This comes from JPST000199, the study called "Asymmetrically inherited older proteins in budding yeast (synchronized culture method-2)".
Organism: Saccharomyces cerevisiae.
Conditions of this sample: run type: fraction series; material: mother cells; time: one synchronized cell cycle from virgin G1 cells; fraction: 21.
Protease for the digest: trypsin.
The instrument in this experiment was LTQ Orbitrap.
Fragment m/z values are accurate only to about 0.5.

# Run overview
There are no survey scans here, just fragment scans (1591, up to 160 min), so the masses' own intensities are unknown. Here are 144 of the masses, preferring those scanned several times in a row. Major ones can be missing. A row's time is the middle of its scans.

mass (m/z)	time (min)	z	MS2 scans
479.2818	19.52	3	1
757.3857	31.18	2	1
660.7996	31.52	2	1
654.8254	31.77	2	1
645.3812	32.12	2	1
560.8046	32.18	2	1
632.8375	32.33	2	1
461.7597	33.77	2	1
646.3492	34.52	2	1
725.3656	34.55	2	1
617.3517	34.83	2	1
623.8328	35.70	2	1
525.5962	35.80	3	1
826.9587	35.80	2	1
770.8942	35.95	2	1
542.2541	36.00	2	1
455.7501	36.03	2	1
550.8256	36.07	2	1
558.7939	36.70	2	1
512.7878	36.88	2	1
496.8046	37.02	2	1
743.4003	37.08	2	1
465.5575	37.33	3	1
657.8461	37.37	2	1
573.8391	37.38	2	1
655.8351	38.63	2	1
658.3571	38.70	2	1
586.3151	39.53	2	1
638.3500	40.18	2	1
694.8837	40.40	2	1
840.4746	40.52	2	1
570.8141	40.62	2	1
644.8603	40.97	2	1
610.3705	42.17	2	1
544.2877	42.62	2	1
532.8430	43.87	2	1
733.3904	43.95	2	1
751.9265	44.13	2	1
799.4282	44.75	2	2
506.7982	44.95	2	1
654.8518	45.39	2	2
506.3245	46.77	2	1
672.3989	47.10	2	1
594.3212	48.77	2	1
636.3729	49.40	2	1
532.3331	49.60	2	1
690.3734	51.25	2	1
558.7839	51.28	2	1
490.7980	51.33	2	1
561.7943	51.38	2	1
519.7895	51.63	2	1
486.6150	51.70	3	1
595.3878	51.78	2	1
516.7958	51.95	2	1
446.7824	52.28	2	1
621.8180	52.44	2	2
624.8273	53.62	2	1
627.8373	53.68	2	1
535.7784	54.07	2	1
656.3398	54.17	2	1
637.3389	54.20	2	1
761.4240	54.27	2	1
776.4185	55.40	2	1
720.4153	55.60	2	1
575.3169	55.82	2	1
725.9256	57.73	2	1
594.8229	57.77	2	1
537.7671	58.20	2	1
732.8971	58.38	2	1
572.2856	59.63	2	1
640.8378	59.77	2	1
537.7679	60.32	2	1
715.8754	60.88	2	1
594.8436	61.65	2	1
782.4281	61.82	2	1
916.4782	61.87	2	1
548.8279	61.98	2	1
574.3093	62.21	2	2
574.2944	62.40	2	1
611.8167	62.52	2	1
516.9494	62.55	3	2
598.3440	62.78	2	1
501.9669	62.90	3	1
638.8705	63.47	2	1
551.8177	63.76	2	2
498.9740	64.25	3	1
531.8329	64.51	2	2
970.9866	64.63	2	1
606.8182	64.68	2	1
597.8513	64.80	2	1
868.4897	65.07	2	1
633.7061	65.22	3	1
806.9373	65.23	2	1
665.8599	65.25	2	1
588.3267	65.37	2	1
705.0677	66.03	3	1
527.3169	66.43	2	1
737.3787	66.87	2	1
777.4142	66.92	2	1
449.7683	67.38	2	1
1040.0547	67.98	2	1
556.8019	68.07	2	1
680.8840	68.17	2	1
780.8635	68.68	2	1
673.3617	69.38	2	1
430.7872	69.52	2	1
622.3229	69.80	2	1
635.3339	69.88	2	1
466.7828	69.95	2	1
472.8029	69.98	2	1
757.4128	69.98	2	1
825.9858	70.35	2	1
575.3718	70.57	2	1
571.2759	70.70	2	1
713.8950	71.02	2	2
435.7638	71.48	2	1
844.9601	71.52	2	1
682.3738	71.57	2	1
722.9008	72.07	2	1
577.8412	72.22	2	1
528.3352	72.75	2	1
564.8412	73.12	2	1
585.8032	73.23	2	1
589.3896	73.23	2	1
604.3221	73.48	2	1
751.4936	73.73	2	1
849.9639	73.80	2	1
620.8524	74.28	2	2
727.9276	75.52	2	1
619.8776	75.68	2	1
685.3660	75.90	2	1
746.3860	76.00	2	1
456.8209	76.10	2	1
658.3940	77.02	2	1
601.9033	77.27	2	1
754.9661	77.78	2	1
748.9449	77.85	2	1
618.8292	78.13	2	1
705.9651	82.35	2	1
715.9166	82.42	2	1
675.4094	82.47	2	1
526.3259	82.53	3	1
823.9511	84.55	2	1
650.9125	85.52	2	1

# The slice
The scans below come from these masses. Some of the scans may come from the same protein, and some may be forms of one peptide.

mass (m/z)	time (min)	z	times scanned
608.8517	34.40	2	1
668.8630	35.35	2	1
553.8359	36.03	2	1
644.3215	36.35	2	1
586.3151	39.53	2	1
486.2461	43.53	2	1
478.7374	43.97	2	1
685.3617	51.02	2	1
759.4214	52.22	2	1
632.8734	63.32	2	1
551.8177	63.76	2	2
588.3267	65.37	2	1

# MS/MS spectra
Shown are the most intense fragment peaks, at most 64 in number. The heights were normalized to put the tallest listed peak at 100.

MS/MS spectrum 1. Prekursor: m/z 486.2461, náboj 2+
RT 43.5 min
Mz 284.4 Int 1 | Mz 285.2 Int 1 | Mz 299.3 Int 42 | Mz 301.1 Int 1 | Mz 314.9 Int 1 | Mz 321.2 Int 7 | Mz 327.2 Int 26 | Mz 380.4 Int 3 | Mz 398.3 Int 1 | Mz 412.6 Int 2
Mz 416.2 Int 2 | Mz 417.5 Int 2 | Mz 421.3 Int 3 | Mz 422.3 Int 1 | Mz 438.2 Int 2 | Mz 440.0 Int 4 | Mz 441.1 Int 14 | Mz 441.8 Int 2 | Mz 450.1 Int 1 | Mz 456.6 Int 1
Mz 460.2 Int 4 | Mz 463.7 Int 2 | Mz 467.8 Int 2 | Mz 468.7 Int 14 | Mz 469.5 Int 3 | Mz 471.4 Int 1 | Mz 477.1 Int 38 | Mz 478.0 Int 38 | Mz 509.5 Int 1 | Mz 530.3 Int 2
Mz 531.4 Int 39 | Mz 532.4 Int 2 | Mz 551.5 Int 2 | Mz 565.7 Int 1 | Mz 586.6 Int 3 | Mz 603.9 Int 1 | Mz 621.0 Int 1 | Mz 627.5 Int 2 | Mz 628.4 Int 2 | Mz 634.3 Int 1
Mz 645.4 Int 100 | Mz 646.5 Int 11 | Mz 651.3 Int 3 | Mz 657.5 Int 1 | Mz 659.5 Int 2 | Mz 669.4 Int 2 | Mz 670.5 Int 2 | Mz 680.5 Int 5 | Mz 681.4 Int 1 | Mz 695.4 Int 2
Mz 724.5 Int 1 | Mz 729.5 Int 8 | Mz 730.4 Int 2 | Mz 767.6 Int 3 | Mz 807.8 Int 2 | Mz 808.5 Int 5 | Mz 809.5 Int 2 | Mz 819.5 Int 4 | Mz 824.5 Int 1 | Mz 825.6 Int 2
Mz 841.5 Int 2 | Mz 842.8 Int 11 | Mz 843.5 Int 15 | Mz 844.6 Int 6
Interpreted peaks: 321.2 -> y3+, 531.4 -> y5+, 645.4 -> y6+, 808.5 -> y7+, 327.2 -> b2+, 441.1 -> b3+, 651.3 -> b5+, 416.2 -> y4-H2O+, 628.4 -> y6-NH3+, 299.3 -> a2+, 477.1 -> prec-H2O++, 532.4 -> y5+ iso1, 646.5 -> y6+ iso1, 809.5 -> y7+ iso1
Sequences that fit:
1. YYNPISSK: 0.75
2. something unlisted: 0.25
Source protein: Plasma membrane-associated coenzyme Q6 reductase PGA3 (PGA3, Q12746), if the peptide is right

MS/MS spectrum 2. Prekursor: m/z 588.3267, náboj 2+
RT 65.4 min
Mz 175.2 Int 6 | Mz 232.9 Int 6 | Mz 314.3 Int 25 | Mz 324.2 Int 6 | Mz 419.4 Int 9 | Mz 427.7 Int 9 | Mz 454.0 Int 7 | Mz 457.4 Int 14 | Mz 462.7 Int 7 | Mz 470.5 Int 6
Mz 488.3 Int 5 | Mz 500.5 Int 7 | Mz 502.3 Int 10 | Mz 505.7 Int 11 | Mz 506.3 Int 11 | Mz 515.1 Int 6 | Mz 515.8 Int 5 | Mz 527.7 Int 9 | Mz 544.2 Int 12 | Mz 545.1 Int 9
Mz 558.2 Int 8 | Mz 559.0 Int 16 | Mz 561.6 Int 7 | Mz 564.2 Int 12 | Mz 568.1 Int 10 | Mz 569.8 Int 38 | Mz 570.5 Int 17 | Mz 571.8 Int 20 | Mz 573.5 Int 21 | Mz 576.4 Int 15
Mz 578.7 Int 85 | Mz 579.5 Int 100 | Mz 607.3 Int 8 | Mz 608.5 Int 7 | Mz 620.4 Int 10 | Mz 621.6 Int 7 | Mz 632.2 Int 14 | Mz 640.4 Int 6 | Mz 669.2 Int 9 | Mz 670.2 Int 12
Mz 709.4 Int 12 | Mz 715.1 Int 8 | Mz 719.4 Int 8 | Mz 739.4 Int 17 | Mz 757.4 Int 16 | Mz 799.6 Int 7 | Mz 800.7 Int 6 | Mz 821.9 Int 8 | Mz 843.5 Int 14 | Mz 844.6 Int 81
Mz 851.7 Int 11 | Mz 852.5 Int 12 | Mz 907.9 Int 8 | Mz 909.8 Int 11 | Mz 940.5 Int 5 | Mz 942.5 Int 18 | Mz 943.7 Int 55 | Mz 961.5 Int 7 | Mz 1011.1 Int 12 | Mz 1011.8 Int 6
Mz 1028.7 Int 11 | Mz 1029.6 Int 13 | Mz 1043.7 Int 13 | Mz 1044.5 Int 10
Interpreted peaks: 670.2 -> y5+, 757.4 -> y6+, 844.6 -> y7+, 943.7 -> y8+, 419.4 -> b4+, 506.3 -> b5+, 669.2 -> b6+, 739.4 -> y6-H2O+, 314.3 -> b3-H2O+, 488.3 -> b5-H2O+, 579.5 -> prec-H2O++
Sequences that fit:
1. MTVSSYQILK(+6.02): 0.99
Source protein: U3 small nucleolar RNA-associated protein 22 (UTP22, P53254)

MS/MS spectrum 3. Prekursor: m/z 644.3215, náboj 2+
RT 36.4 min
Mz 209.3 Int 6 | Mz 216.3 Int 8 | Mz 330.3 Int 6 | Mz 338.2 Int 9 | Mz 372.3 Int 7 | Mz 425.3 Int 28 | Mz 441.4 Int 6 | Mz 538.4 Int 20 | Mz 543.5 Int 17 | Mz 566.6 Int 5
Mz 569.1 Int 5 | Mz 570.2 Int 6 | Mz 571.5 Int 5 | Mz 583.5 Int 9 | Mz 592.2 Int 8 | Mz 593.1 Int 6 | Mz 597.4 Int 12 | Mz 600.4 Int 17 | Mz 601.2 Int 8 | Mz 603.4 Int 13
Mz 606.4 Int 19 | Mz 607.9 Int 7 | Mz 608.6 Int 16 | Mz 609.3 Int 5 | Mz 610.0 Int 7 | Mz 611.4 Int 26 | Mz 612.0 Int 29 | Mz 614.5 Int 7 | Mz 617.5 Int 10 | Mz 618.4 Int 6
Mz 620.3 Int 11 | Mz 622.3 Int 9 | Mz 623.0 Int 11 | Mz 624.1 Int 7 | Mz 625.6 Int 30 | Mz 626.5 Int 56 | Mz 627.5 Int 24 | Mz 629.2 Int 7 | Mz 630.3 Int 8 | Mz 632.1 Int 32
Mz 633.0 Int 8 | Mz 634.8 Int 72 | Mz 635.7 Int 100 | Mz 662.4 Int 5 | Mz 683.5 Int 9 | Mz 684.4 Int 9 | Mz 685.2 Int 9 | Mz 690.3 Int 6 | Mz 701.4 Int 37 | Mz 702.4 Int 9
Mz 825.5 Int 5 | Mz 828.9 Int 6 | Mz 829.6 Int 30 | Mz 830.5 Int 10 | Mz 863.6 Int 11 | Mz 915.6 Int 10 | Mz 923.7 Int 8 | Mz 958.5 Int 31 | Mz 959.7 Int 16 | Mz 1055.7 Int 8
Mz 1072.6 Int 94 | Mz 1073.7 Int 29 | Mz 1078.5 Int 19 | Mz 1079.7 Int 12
Interpreted peaks: 338.2 -> y2+, 425.3 -> y3+, 538.4 -> y4+, 701.4 -> y5+, 829.6 -> y6+, 958.5 -> y7+, 1072.6 -> y8+, 216.3 -> b2+, 330.3 -> b3+, 863.6 -> b7+, 683.5 -> y5-H2O+, 441.4 -> b4-H2O+, 570.2 -> b5-NH3+, 635.7 -> prec-H2O++, 702.4 -> y5+ iso1, 830.5 -> y6+ iso1, 1073.7 -> y8+ iso1
Sequences that fit:
1. SKNEQYLSYR: 0.99
Source protein: Protein MLP1 (MLP1, Q02455)

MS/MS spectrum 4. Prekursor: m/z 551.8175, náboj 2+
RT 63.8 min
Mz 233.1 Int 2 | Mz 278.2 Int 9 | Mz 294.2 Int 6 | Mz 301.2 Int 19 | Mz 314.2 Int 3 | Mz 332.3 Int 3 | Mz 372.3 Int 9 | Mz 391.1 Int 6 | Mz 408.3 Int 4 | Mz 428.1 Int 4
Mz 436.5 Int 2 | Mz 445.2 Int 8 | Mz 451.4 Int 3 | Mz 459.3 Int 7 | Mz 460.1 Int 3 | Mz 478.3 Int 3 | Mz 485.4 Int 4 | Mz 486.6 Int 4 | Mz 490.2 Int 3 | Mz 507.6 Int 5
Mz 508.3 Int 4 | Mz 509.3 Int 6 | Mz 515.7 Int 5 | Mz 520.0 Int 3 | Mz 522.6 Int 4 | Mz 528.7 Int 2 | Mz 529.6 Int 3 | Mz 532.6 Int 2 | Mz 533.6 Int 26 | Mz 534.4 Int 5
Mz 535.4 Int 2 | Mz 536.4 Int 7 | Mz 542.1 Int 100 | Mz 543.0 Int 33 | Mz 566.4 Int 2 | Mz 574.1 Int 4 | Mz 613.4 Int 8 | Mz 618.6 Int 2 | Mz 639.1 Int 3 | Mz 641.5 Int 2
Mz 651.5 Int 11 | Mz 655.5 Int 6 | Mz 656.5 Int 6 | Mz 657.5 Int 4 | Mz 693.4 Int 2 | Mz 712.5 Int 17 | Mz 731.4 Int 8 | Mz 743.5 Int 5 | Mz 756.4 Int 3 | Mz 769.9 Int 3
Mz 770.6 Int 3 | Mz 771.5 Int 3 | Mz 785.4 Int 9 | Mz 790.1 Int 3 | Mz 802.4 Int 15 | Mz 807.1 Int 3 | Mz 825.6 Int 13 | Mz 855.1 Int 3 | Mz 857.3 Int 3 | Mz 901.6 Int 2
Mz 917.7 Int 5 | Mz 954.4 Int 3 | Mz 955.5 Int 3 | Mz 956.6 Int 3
Interpreted peaks: 301.2 -> y3+, 372.3 -> y4+, 485.4 -> y5+, 613.4 -> y6+, 712.5 -> y7+, 825.6 -> y8+, 278.2 -> b2+, 490.2 -> b4+, 731.4 -> b6+, 802.4 -> b7+, 785.4 -> b7-NH3+
Sequences that fit:
1. YNIVQLAPGK: 0.99
Source protein: Guanine nucleotide exchange factor SRM1 (SRM1, P21827)

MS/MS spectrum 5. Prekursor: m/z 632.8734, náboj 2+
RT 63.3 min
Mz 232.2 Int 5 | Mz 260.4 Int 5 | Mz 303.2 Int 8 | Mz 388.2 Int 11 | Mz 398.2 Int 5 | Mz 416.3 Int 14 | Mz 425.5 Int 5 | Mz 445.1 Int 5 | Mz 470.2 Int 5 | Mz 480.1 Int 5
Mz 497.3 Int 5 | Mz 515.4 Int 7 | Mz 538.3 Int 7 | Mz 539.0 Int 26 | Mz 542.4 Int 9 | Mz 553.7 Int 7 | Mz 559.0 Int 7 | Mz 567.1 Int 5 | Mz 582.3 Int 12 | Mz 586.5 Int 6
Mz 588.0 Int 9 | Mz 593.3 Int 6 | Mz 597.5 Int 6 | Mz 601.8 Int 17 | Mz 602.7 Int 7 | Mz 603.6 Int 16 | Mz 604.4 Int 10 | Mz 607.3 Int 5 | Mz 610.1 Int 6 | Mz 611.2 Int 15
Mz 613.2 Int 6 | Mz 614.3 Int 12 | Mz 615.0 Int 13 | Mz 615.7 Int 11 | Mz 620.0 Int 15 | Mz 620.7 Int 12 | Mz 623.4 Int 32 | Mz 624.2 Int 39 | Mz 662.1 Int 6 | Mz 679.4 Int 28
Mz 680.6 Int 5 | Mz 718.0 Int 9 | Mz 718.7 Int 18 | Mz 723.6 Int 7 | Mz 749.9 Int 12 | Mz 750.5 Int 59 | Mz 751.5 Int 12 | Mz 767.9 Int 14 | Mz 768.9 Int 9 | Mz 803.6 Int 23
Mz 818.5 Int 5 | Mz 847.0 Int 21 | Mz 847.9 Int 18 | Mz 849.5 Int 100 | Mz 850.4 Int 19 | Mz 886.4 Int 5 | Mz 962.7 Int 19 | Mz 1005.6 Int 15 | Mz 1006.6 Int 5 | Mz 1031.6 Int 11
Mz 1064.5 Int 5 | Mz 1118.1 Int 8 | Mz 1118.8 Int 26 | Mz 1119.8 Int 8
Interpreted peaks: 542.4 -> y4+, 679.4 -> y5+, 750.5 -> y6+, 849.5 -> y7+, 425.5 -> y7++, 962.7 -> y8+, 539.0 -> y9++, 582.3 -> y10++, 303.2 -> b3+, 416.3 -> b4+, 515.4 -> b5+, 586.5 -> b6+, 723.6 -> b7+, 886.4 -> b8+, 398.2 -> b4-H2O+, 497.3 -> b5-H2O+, 388.2 -> a4+, 624.2 -> prec-H2O++, 680.6 -> y5+ iso1, 751.5 -> y6+ iso1, 850.4 -> y7+ iso1
Sequences that fit:
1. TSNIVAHYLIK(+6.02): 0.99
Source protein: L-2-aminoadipate reductase (LYS2, P07702)

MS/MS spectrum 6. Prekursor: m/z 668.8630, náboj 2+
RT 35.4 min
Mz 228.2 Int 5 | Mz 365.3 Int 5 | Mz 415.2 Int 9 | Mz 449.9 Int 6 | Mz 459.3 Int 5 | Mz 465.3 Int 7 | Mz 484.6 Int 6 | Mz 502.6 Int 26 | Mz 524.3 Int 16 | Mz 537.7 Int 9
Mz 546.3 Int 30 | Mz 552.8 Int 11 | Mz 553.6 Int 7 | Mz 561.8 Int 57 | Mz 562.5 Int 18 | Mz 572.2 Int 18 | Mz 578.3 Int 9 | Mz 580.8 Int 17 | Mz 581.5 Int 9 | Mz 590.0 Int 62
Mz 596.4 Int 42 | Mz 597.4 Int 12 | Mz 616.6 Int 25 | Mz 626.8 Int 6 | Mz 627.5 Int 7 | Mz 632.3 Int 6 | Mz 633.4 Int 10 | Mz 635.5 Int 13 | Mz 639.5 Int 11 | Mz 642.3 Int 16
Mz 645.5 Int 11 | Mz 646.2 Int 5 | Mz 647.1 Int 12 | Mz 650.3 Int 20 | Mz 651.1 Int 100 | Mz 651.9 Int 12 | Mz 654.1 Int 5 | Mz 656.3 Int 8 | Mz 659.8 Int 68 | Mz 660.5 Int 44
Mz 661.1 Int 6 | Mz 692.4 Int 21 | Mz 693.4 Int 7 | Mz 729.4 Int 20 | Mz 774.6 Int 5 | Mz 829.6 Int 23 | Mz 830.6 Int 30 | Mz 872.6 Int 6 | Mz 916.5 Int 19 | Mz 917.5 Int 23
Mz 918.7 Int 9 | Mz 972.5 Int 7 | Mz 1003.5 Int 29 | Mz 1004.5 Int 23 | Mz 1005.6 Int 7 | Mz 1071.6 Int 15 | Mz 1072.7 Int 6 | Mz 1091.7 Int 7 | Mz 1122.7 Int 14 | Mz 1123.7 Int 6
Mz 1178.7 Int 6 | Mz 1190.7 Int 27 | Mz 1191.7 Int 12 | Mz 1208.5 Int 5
Interpreted peaks: 502.6 -> y4+, 616.6 -> y5+, 729.4 -> y6+, 830.6 -> y7+, 917.5 -> y8+, 459.3 -> y8++, 1091.7 -> y10+, 546.3 -> y10++, 1178.7 -> y11+, 590.0 -> y11++, 972.5 -> b10+, 1071.6 -> b11+, 228.2 -> b3-H2O+, 659.8 -> prec-H2O++, 918.7 -> y8+ iso1, 1072.7 -> b11+ iso1
Sequences that fit:
1. SASSSSTINHVLK(+6.02): 0.99
Source protein: Coronin-like protein (CRN1, Q06440)

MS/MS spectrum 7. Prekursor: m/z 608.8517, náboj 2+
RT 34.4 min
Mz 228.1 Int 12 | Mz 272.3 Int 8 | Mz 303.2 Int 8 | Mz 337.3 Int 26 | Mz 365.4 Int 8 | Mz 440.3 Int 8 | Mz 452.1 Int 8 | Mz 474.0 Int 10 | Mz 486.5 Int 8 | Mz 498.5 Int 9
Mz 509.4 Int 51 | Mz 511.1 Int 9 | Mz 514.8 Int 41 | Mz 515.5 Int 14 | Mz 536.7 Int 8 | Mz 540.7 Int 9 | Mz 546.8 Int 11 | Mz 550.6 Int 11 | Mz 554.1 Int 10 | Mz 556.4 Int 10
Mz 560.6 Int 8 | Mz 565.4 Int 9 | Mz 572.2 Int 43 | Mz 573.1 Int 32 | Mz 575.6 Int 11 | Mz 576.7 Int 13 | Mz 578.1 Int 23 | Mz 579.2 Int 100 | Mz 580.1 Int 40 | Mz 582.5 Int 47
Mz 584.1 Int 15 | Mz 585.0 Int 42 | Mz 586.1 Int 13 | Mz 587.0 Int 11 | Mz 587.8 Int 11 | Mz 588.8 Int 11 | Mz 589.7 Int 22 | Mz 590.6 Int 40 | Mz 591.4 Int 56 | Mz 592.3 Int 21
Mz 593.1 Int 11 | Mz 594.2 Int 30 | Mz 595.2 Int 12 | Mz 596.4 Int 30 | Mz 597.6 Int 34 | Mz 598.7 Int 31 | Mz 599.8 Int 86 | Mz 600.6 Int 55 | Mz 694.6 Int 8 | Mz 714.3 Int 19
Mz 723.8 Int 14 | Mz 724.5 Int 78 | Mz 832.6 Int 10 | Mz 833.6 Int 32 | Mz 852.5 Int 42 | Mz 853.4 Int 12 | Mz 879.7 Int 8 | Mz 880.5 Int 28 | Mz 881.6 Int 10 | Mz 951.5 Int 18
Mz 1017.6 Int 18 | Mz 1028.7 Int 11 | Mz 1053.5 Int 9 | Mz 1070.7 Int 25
Interpreted peaks: 337.3 -> y3+, 452.1 -> y4+, 724.5 -> y7+, 486.5 -> y9++, 1028.7 -> y10+, 514.8 -> y10++, 565.4 -> y11++, 880.5 -> b9+, 951.5 -> b10+, 228.1 -> b3-H2O+, 599.8 -> prec-H2O++, 881.6 -> b9+ iso1
Sequences that fit:
1. STGLK(+6.02)NASDALK(+6.02): 0.99
Source protein: Small ribosomal subunit protein eS1B (RPS1B, P23248)

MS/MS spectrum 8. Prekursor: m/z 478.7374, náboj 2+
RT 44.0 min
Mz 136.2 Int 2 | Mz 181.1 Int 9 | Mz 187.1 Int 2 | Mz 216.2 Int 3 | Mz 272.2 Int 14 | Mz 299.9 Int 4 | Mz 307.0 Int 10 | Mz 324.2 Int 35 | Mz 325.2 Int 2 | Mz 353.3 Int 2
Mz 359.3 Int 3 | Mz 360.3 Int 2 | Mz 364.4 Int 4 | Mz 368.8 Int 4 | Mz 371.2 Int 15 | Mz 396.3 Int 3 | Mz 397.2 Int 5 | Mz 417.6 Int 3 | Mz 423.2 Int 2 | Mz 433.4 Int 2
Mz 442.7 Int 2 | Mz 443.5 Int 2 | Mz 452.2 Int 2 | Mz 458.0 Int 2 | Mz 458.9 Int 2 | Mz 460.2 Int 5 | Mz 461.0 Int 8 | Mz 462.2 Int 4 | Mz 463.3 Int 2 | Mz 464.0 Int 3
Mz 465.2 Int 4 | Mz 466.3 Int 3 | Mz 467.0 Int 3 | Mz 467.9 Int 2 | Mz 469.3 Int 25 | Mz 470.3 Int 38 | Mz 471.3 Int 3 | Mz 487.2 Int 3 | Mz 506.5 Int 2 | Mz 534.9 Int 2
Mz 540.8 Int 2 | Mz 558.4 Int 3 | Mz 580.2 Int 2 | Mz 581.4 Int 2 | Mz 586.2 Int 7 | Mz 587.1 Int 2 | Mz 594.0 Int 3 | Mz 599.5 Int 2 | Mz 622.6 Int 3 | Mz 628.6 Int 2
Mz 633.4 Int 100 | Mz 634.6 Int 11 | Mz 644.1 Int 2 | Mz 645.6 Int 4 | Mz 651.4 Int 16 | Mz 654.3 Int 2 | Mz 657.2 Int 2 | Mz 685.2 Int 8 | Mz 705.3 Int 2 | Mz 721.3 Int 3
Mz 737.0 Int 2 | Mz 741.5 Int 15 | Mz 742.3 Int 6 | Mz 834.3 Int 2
Interpreted peaks: 272.2 -> y2+, 371.2 -> y3+, 470.3 -> y4+, 633.4 -> y5+, 324.2 -> b2+, 487.2 -> b3+, 586.2 -> b4+, 685.2 -> b5+, 307.0 -> b2-NH3+, 471.3 -> y4+ iso1, 587.1 -> b4+ iso1, 634.6 -> y5+ iso1
Sequences that fit:
1. YC(+57.02)YVVPR: 0.99
Source protein: Probable ATP-dependent RNA helicase DHR1 (ECM16, Q04217)

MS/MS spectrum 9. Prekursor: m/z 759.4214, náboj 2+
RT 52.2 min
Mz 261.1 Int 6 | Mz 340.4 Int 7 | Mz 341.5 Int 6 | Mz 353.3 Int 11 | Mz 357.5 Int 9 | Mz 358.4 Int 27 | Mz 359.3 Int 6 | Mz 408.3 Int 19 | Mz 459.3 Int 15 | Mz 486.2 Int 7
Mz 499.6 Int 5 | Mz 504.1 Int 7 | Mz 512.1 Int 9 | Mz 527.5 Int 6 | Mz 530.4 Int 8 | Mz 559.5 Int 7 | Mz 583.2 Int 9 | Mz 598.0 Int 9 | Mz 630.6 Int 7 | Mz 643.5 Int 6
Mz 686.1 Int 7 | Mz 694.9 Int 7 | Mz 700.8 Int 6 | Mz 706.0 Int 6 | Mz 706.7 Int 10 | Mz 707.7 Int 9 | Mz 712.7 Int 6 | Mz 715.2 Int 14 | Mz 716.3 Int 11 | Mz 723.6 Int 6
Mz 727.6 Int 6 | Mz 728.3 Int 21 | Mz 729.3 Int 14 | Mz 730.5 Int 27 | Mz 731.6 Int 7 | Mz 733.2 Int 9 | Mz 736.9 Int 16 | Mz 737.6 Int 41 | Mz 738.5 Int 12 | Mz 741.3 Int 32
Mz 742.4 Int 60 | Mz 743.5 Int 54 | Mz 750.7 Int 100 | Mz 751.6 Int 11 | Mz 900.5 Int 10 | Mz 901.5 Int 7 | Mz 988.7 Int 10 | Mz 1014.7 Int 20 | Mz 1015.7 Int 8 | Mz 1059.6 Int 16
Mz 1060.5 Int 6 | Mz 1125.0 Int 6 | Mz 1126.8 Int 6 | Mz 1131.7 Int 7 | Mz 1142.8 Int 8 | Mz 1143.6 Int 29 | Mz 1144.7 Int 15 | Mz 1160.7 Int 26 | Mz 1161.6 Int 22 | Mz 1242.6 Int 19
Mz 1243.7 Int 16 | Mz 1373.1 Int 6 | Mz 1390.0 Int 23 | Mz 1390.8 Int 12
Interpreted peaks: 261.1 -> y2+, 459.3 -> y4+, 530.4 -> y5+, 643.5 -> y6+, 730.5 -> y7+, 900.5 -> y9+, 1014.7 -> y10+, 1143.6 -> y11+, 1242.6 -> y12+, 1390.0 -> y13+, 988.7 -> b9+, 1059.6 -> b10+, 1160.7 -> b11+, 712.7 -> y7-H2O+, 1126.8 -> y11-NH3+, 486.2 -> b4-H2O+, 1142.8 -> b11-H2O+, 358.4 -> y3+ or b3-NH3+, 750.7 -> prec-H2O++, 731.6 -> y7+ iso1, 901.5 -> y9+ iso1, 1015.7 -> y10+ iso1, 1060.5 -> b10+ iso1, 1144.7 -> y11+ iso1, 1161.6 -> b11+ iso1, 1243.7 -> y12+ iso1, 1390.8 -> y13+ iso1
Sequences that fit:
1. KFVENGISIATPNK: 0.99
Source protein: Homoserine dehydrogenase (HOM6, P31116)

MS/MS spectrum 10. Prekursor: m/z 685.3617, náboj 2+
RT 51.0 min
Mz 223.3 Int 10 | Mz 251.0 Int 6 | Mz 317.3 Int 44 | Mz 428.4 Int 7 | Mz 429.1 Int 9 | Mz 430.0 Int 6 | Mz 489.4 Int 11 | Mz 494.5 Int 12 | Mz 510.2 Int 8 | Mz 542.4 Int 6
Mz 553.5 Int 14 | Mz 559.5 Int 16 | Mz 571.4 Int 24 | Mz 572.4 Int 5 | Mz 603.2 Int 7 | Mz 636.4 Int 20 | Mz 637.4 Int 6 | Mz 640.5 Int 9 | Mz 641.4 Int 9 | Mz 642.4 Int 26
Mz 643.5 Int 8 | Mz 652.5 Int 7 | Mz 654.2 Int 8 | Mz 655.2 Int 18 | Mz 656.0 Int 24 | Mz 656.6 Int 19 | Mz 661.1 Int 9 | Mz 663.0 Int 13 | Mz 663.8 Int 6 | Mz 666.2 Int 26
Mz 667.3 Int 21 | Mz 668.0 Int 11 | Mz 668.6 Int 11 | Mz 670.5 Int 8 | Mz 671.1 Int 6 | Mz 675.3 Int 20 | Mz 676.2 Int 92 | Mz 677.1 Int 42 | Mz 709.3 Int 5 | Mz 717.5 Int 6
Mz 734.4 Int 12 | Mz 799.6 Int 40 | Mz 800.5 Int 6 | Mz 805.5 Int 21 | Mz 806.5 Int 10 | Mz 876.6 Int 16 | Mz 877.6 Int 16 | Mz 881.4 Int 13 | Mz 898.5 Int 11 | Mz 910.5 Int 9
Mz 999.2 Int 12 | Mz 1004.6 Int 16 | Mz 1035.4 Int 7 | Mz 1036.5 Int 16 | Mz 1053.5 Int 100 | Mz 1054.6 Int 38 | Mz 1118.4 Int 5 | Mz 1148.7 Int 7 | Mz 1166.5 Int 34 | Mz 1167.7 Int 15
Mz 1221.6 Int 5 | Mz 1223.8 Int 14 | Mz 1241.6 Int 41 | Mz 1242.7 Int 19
Interpreted peaks: 317.3 -> y3+, 489.4 -> y5+, 636.4 -> y6+, 799.6 -> y7+, 898.5 -> y8+, 1241.6 -> y12+, 571.4 -> b6+, 734.4 -> b7+, 1053.5 -> b10+, 1166.5 -> b11+, 1223.8 -> b12+, 553.5 -> b6-H2O+, 717.5 -> b7-NH3+, 1035.4 -> b10-H2O+, 1036.5 -> b10-NH3+, 1148.7 -> b11-H2O+, 910.5 -> a9+, 881.4 -> b8+ or y8-NH3+, 676.2 -> prec-H2O++, 572.4 -> b6+ iso1, 637.4 -> y6+ iso1, 800.5 -> y7+ iso1, 1054.6 -> b10+ iso1, 1167.7 -> b11+ iso1, 1242.7 -> y12+ iso1
Sequences that fit:
1. KGGQTVYFGDIGK: 0.99
Source protein: Protein SNQ2 (SNQ2, P32568)

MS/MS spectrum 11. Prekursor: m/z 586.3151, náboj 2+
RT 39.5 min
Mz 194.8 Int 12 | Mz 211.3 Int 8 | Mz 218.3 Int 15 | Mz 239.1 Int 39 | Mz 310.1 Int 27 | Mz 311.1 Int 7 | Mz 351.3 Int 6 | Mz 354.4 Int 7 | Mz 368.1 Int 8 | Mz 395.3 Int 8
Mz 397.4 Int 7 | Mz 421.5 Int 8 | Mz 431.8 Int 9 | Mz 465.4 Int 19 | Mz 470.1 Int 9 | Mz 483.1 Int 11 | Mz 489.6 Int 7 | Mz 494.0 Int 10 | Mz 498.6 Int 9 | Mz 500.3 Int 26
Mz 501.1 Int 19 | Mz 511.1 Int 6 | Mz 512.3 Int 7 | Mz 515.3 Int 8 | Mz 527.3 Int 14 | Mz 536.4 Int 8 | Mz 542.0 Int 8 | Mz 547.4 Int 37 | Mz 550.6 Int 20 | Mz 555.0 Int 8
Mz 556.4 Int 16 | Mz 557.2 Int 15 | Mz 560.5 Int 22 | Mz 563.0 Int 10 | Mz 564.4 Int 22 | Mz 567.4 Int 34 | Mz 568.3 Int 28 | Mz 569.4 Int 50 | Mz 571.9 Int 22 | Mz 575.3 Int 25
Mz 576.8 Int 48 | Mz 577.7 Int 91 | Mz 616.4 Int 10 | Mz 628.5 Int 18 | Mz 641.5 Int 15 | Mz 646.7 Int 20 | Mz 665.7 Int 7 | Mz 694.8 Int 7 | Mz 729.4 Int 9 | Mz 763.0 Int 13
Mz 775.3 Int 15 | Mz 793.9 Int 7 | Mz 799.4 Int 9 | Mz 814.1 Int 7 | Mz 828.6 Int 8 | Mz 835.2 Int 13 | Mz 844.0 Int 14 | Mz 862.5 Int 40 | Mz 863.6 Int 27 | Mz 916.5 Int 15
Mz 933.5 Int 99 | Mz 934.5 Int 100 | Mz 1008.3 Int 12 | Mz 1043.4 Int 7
Interpreted peaks: 500.3 -> y4+, 628.5 -> y5+, 775.3 -> y6+, 862.5 -> y7+, 431.8 -> y7++, 933.5 -> y8+, 239.1 -> b2+, 310.1 -> b3+, 835.2 -> b7+, 916.5 -> y8-NH3+, 577.7 -> prec-H2O++, 863.6 -> y7+ iso1
Sequences that fit:
1. THASFQYLAK(+6.02): 0.99
Source protein: Deoxyribonuclease Tat-D (YBL055C, P34220)

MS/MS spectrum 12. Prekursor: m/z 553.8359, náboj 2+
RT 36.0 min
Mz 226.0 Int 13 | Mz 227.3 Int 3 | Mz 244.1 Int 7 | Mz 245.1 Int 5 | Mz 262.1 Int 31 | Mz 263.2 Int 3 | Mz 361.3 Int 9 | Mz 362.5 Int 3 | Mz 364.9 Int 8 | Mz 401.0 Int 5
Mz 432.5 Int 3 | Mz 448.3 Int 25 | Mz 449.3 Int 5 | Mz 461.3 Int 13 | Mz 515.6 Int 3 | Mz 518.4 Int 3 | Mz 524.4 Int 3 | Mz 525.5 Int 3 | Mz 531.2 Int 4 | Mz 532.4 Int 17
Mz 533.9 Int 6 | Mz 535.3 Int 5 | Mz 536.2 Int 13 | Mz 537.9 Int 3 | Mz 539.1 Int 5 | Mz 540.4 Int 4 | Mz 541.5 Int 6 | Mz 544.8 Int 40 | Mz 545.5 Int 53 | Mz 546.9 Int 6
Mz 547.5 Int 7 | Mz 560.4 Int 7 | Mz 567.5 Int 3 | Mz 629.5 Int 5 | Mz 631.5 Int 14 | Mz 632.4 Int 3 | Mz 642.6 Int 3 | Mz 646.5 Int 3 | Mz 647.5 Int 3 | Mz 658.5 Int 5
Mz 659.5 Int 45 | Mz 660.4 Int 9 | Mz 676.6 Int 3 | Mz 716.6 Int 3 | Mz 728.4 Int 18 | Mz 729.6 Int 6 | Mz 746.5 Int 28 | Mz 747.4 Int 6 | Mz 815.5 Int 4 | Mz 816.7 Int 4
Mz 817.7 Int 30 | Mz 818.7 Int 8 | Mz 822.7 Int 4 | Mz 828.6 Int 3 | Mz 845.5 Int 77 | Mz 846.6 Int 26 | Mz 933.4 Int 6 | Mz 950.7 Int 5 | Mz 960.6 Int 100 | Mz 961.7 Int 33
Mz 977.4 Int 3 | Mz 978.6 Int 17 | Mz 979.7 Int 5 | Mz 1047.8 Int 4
Interpreted peaks: none
Sequences that fit: no peptide assigned

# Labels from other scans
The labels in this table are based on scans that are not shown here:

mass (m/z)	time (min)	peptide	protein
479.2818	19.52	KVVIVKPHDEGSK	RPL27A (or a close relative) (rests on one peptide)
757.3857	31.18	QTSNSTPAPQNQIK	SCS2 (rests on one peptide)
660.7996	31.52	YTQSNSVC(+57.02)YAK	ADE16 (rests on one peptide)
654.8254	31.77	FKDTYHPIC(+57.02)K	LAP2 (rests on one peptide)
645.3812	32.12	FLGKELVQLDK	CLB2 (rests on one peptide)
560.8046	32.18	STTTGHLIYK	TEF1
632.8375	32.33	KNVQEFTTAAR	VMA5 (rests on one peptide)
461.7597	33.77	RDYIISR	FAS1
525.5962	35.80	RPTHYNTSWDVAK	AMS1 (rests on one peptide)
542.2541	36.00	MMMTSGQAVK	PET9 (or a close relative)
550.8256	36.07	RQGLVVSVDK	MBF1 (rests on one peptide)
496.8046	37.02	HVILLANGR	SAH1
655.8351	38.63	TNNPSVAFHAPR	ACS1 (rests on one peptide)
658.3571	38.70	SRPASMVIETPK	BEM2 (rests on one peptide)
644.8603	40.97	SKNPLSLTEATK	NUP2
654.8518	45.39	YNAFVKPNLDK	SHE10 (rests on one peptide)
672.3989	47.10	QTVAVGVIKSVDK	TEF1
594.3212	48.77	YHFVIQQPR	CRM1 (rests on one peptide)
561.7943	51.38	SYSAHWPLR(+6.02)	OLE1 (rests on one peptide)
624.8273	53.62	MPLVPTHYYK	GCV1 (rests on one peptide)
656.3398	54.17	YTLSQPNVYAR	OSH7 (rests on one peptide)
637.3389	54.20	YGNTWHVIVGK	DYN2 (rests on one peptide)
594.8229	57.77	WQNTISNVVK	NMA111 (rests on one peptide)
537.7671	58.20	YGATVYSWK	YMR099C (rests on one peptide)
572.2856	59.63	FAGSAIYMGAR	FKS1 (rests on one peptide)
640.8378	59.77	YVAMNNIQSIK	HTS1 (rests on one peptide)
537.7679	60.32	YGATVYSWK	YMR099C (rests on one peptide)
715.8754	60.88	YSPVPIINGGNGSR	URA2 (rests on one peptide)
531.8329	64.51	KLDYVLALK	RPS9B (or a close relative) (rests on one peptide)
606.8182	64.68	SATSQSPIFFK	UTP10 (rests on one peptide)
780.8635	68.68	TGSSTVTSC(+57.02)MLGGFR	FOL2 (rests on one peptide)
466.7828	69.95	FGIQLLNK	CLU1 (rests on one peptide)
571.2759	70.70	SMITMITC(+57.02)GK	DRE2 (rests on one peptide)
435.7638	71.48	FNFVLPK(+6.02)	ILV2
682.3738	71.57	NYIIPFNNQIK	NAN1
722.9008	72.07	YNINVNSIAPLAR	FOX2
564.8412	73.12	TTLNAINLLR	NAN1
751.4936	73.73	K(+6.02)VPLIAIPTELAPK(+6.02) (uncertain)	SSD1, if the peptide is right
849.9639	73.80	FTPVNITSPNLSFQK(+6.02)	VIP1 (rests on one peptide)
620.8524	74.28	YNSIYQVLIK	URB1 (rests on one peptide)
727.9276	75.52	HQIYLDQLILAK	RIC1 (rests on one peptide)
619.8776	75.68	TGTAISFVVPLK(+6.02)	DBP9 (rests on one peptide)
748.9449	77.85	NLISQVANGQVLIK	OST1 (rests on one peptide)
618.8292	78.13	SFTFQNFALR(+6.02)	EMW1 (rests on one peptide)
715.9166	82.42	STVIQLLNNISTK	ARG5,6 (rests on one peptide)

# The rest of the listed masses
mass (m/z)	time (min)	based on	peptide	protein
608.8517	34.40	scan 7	STGLK(+6.02)NASDALK(+6.02)	RPS1B
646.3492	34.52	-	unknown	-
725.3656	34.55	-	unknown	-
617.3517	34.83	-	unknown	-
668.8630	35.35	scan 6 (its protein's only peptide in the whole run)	SASSSSTINHVLK(+6.02)	CRN1 (rests on one peptide)
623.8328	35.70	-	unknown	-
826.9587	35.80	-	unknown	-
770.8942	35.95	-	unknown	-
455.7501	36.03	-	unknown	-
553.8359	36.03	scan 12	unknown	-
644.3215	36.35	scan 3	SKNEQYLSYR	MLP1
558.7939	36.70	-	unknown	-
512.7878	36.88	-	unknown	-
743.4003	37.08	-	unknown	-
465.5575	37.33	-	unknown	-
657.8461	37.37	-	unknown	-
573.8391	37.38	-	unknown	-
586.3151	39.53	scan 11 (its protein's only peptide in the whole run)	THASFQYLAK(+6.02)	YBL055C (rests on one peptide)
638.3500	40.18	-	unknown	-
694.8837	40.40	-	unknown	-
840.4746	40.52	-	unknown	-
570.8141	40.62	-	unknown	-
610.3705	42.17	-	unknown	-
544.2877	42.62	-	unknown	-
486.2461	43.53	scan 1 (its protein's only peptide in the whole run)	YYNPISSK (uncertain)	PGA3, if the peptide is right (rests on one peptide)
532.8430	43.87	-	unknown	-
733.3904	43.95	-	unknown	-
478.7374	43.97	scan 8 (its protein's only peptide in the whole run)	YC(+57.02)YVVPR	ECM16 (rests on one peptide)
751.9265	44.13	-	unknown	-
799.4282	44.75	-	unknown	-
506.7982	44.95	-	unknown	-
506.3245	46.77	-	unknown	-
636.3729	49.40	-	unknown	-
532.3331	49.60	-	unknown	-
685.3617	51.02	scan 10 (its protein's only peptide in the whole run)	KGGQTVYFGDIGK	SNQ2 (rests on one peptide)
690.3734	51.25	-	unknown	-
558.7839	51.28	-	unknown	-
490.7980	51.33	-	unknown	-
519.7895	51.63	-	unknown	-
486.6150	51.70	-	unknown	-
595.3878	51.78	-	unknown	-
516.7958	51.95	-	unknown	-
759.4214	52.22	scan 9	KFVENGISIATPNK	HOM6
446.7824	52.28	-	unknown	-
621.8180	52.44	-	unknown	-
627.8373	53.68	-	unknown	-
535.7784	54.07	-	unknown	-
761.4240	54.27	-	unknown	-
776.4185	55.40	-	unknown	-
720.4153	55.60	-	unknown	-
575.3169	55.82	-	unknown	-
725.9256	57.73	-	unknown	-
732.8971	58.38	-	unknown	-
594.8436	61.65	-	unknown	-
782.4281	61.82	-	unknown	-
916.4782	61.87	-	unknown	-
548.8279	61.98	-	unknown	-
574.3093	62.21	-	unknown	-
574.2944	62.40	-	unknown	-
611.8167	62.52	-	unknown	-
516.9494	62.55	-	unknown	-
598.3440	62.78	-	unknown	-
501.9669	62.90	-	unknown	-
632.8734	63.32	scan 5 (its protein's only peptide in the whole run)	TSNIVAHYLIK(+6.02)	LYS2 (rests on one peptide)
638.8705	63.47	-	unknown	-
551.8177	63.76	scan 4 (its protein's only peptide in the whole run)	YNIVQLAPGK	SRM1 (rests on one peptide)
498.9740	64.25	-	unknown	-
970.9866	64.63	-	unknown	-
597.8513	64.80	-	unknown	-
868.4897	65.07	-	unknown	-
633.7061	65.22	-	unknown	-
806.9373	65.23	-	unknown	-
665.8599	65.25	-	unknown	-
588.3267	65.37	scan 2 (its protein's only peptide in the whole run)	MTVSSYQILK(+6.02)	UTP22 (rests on one peptide)
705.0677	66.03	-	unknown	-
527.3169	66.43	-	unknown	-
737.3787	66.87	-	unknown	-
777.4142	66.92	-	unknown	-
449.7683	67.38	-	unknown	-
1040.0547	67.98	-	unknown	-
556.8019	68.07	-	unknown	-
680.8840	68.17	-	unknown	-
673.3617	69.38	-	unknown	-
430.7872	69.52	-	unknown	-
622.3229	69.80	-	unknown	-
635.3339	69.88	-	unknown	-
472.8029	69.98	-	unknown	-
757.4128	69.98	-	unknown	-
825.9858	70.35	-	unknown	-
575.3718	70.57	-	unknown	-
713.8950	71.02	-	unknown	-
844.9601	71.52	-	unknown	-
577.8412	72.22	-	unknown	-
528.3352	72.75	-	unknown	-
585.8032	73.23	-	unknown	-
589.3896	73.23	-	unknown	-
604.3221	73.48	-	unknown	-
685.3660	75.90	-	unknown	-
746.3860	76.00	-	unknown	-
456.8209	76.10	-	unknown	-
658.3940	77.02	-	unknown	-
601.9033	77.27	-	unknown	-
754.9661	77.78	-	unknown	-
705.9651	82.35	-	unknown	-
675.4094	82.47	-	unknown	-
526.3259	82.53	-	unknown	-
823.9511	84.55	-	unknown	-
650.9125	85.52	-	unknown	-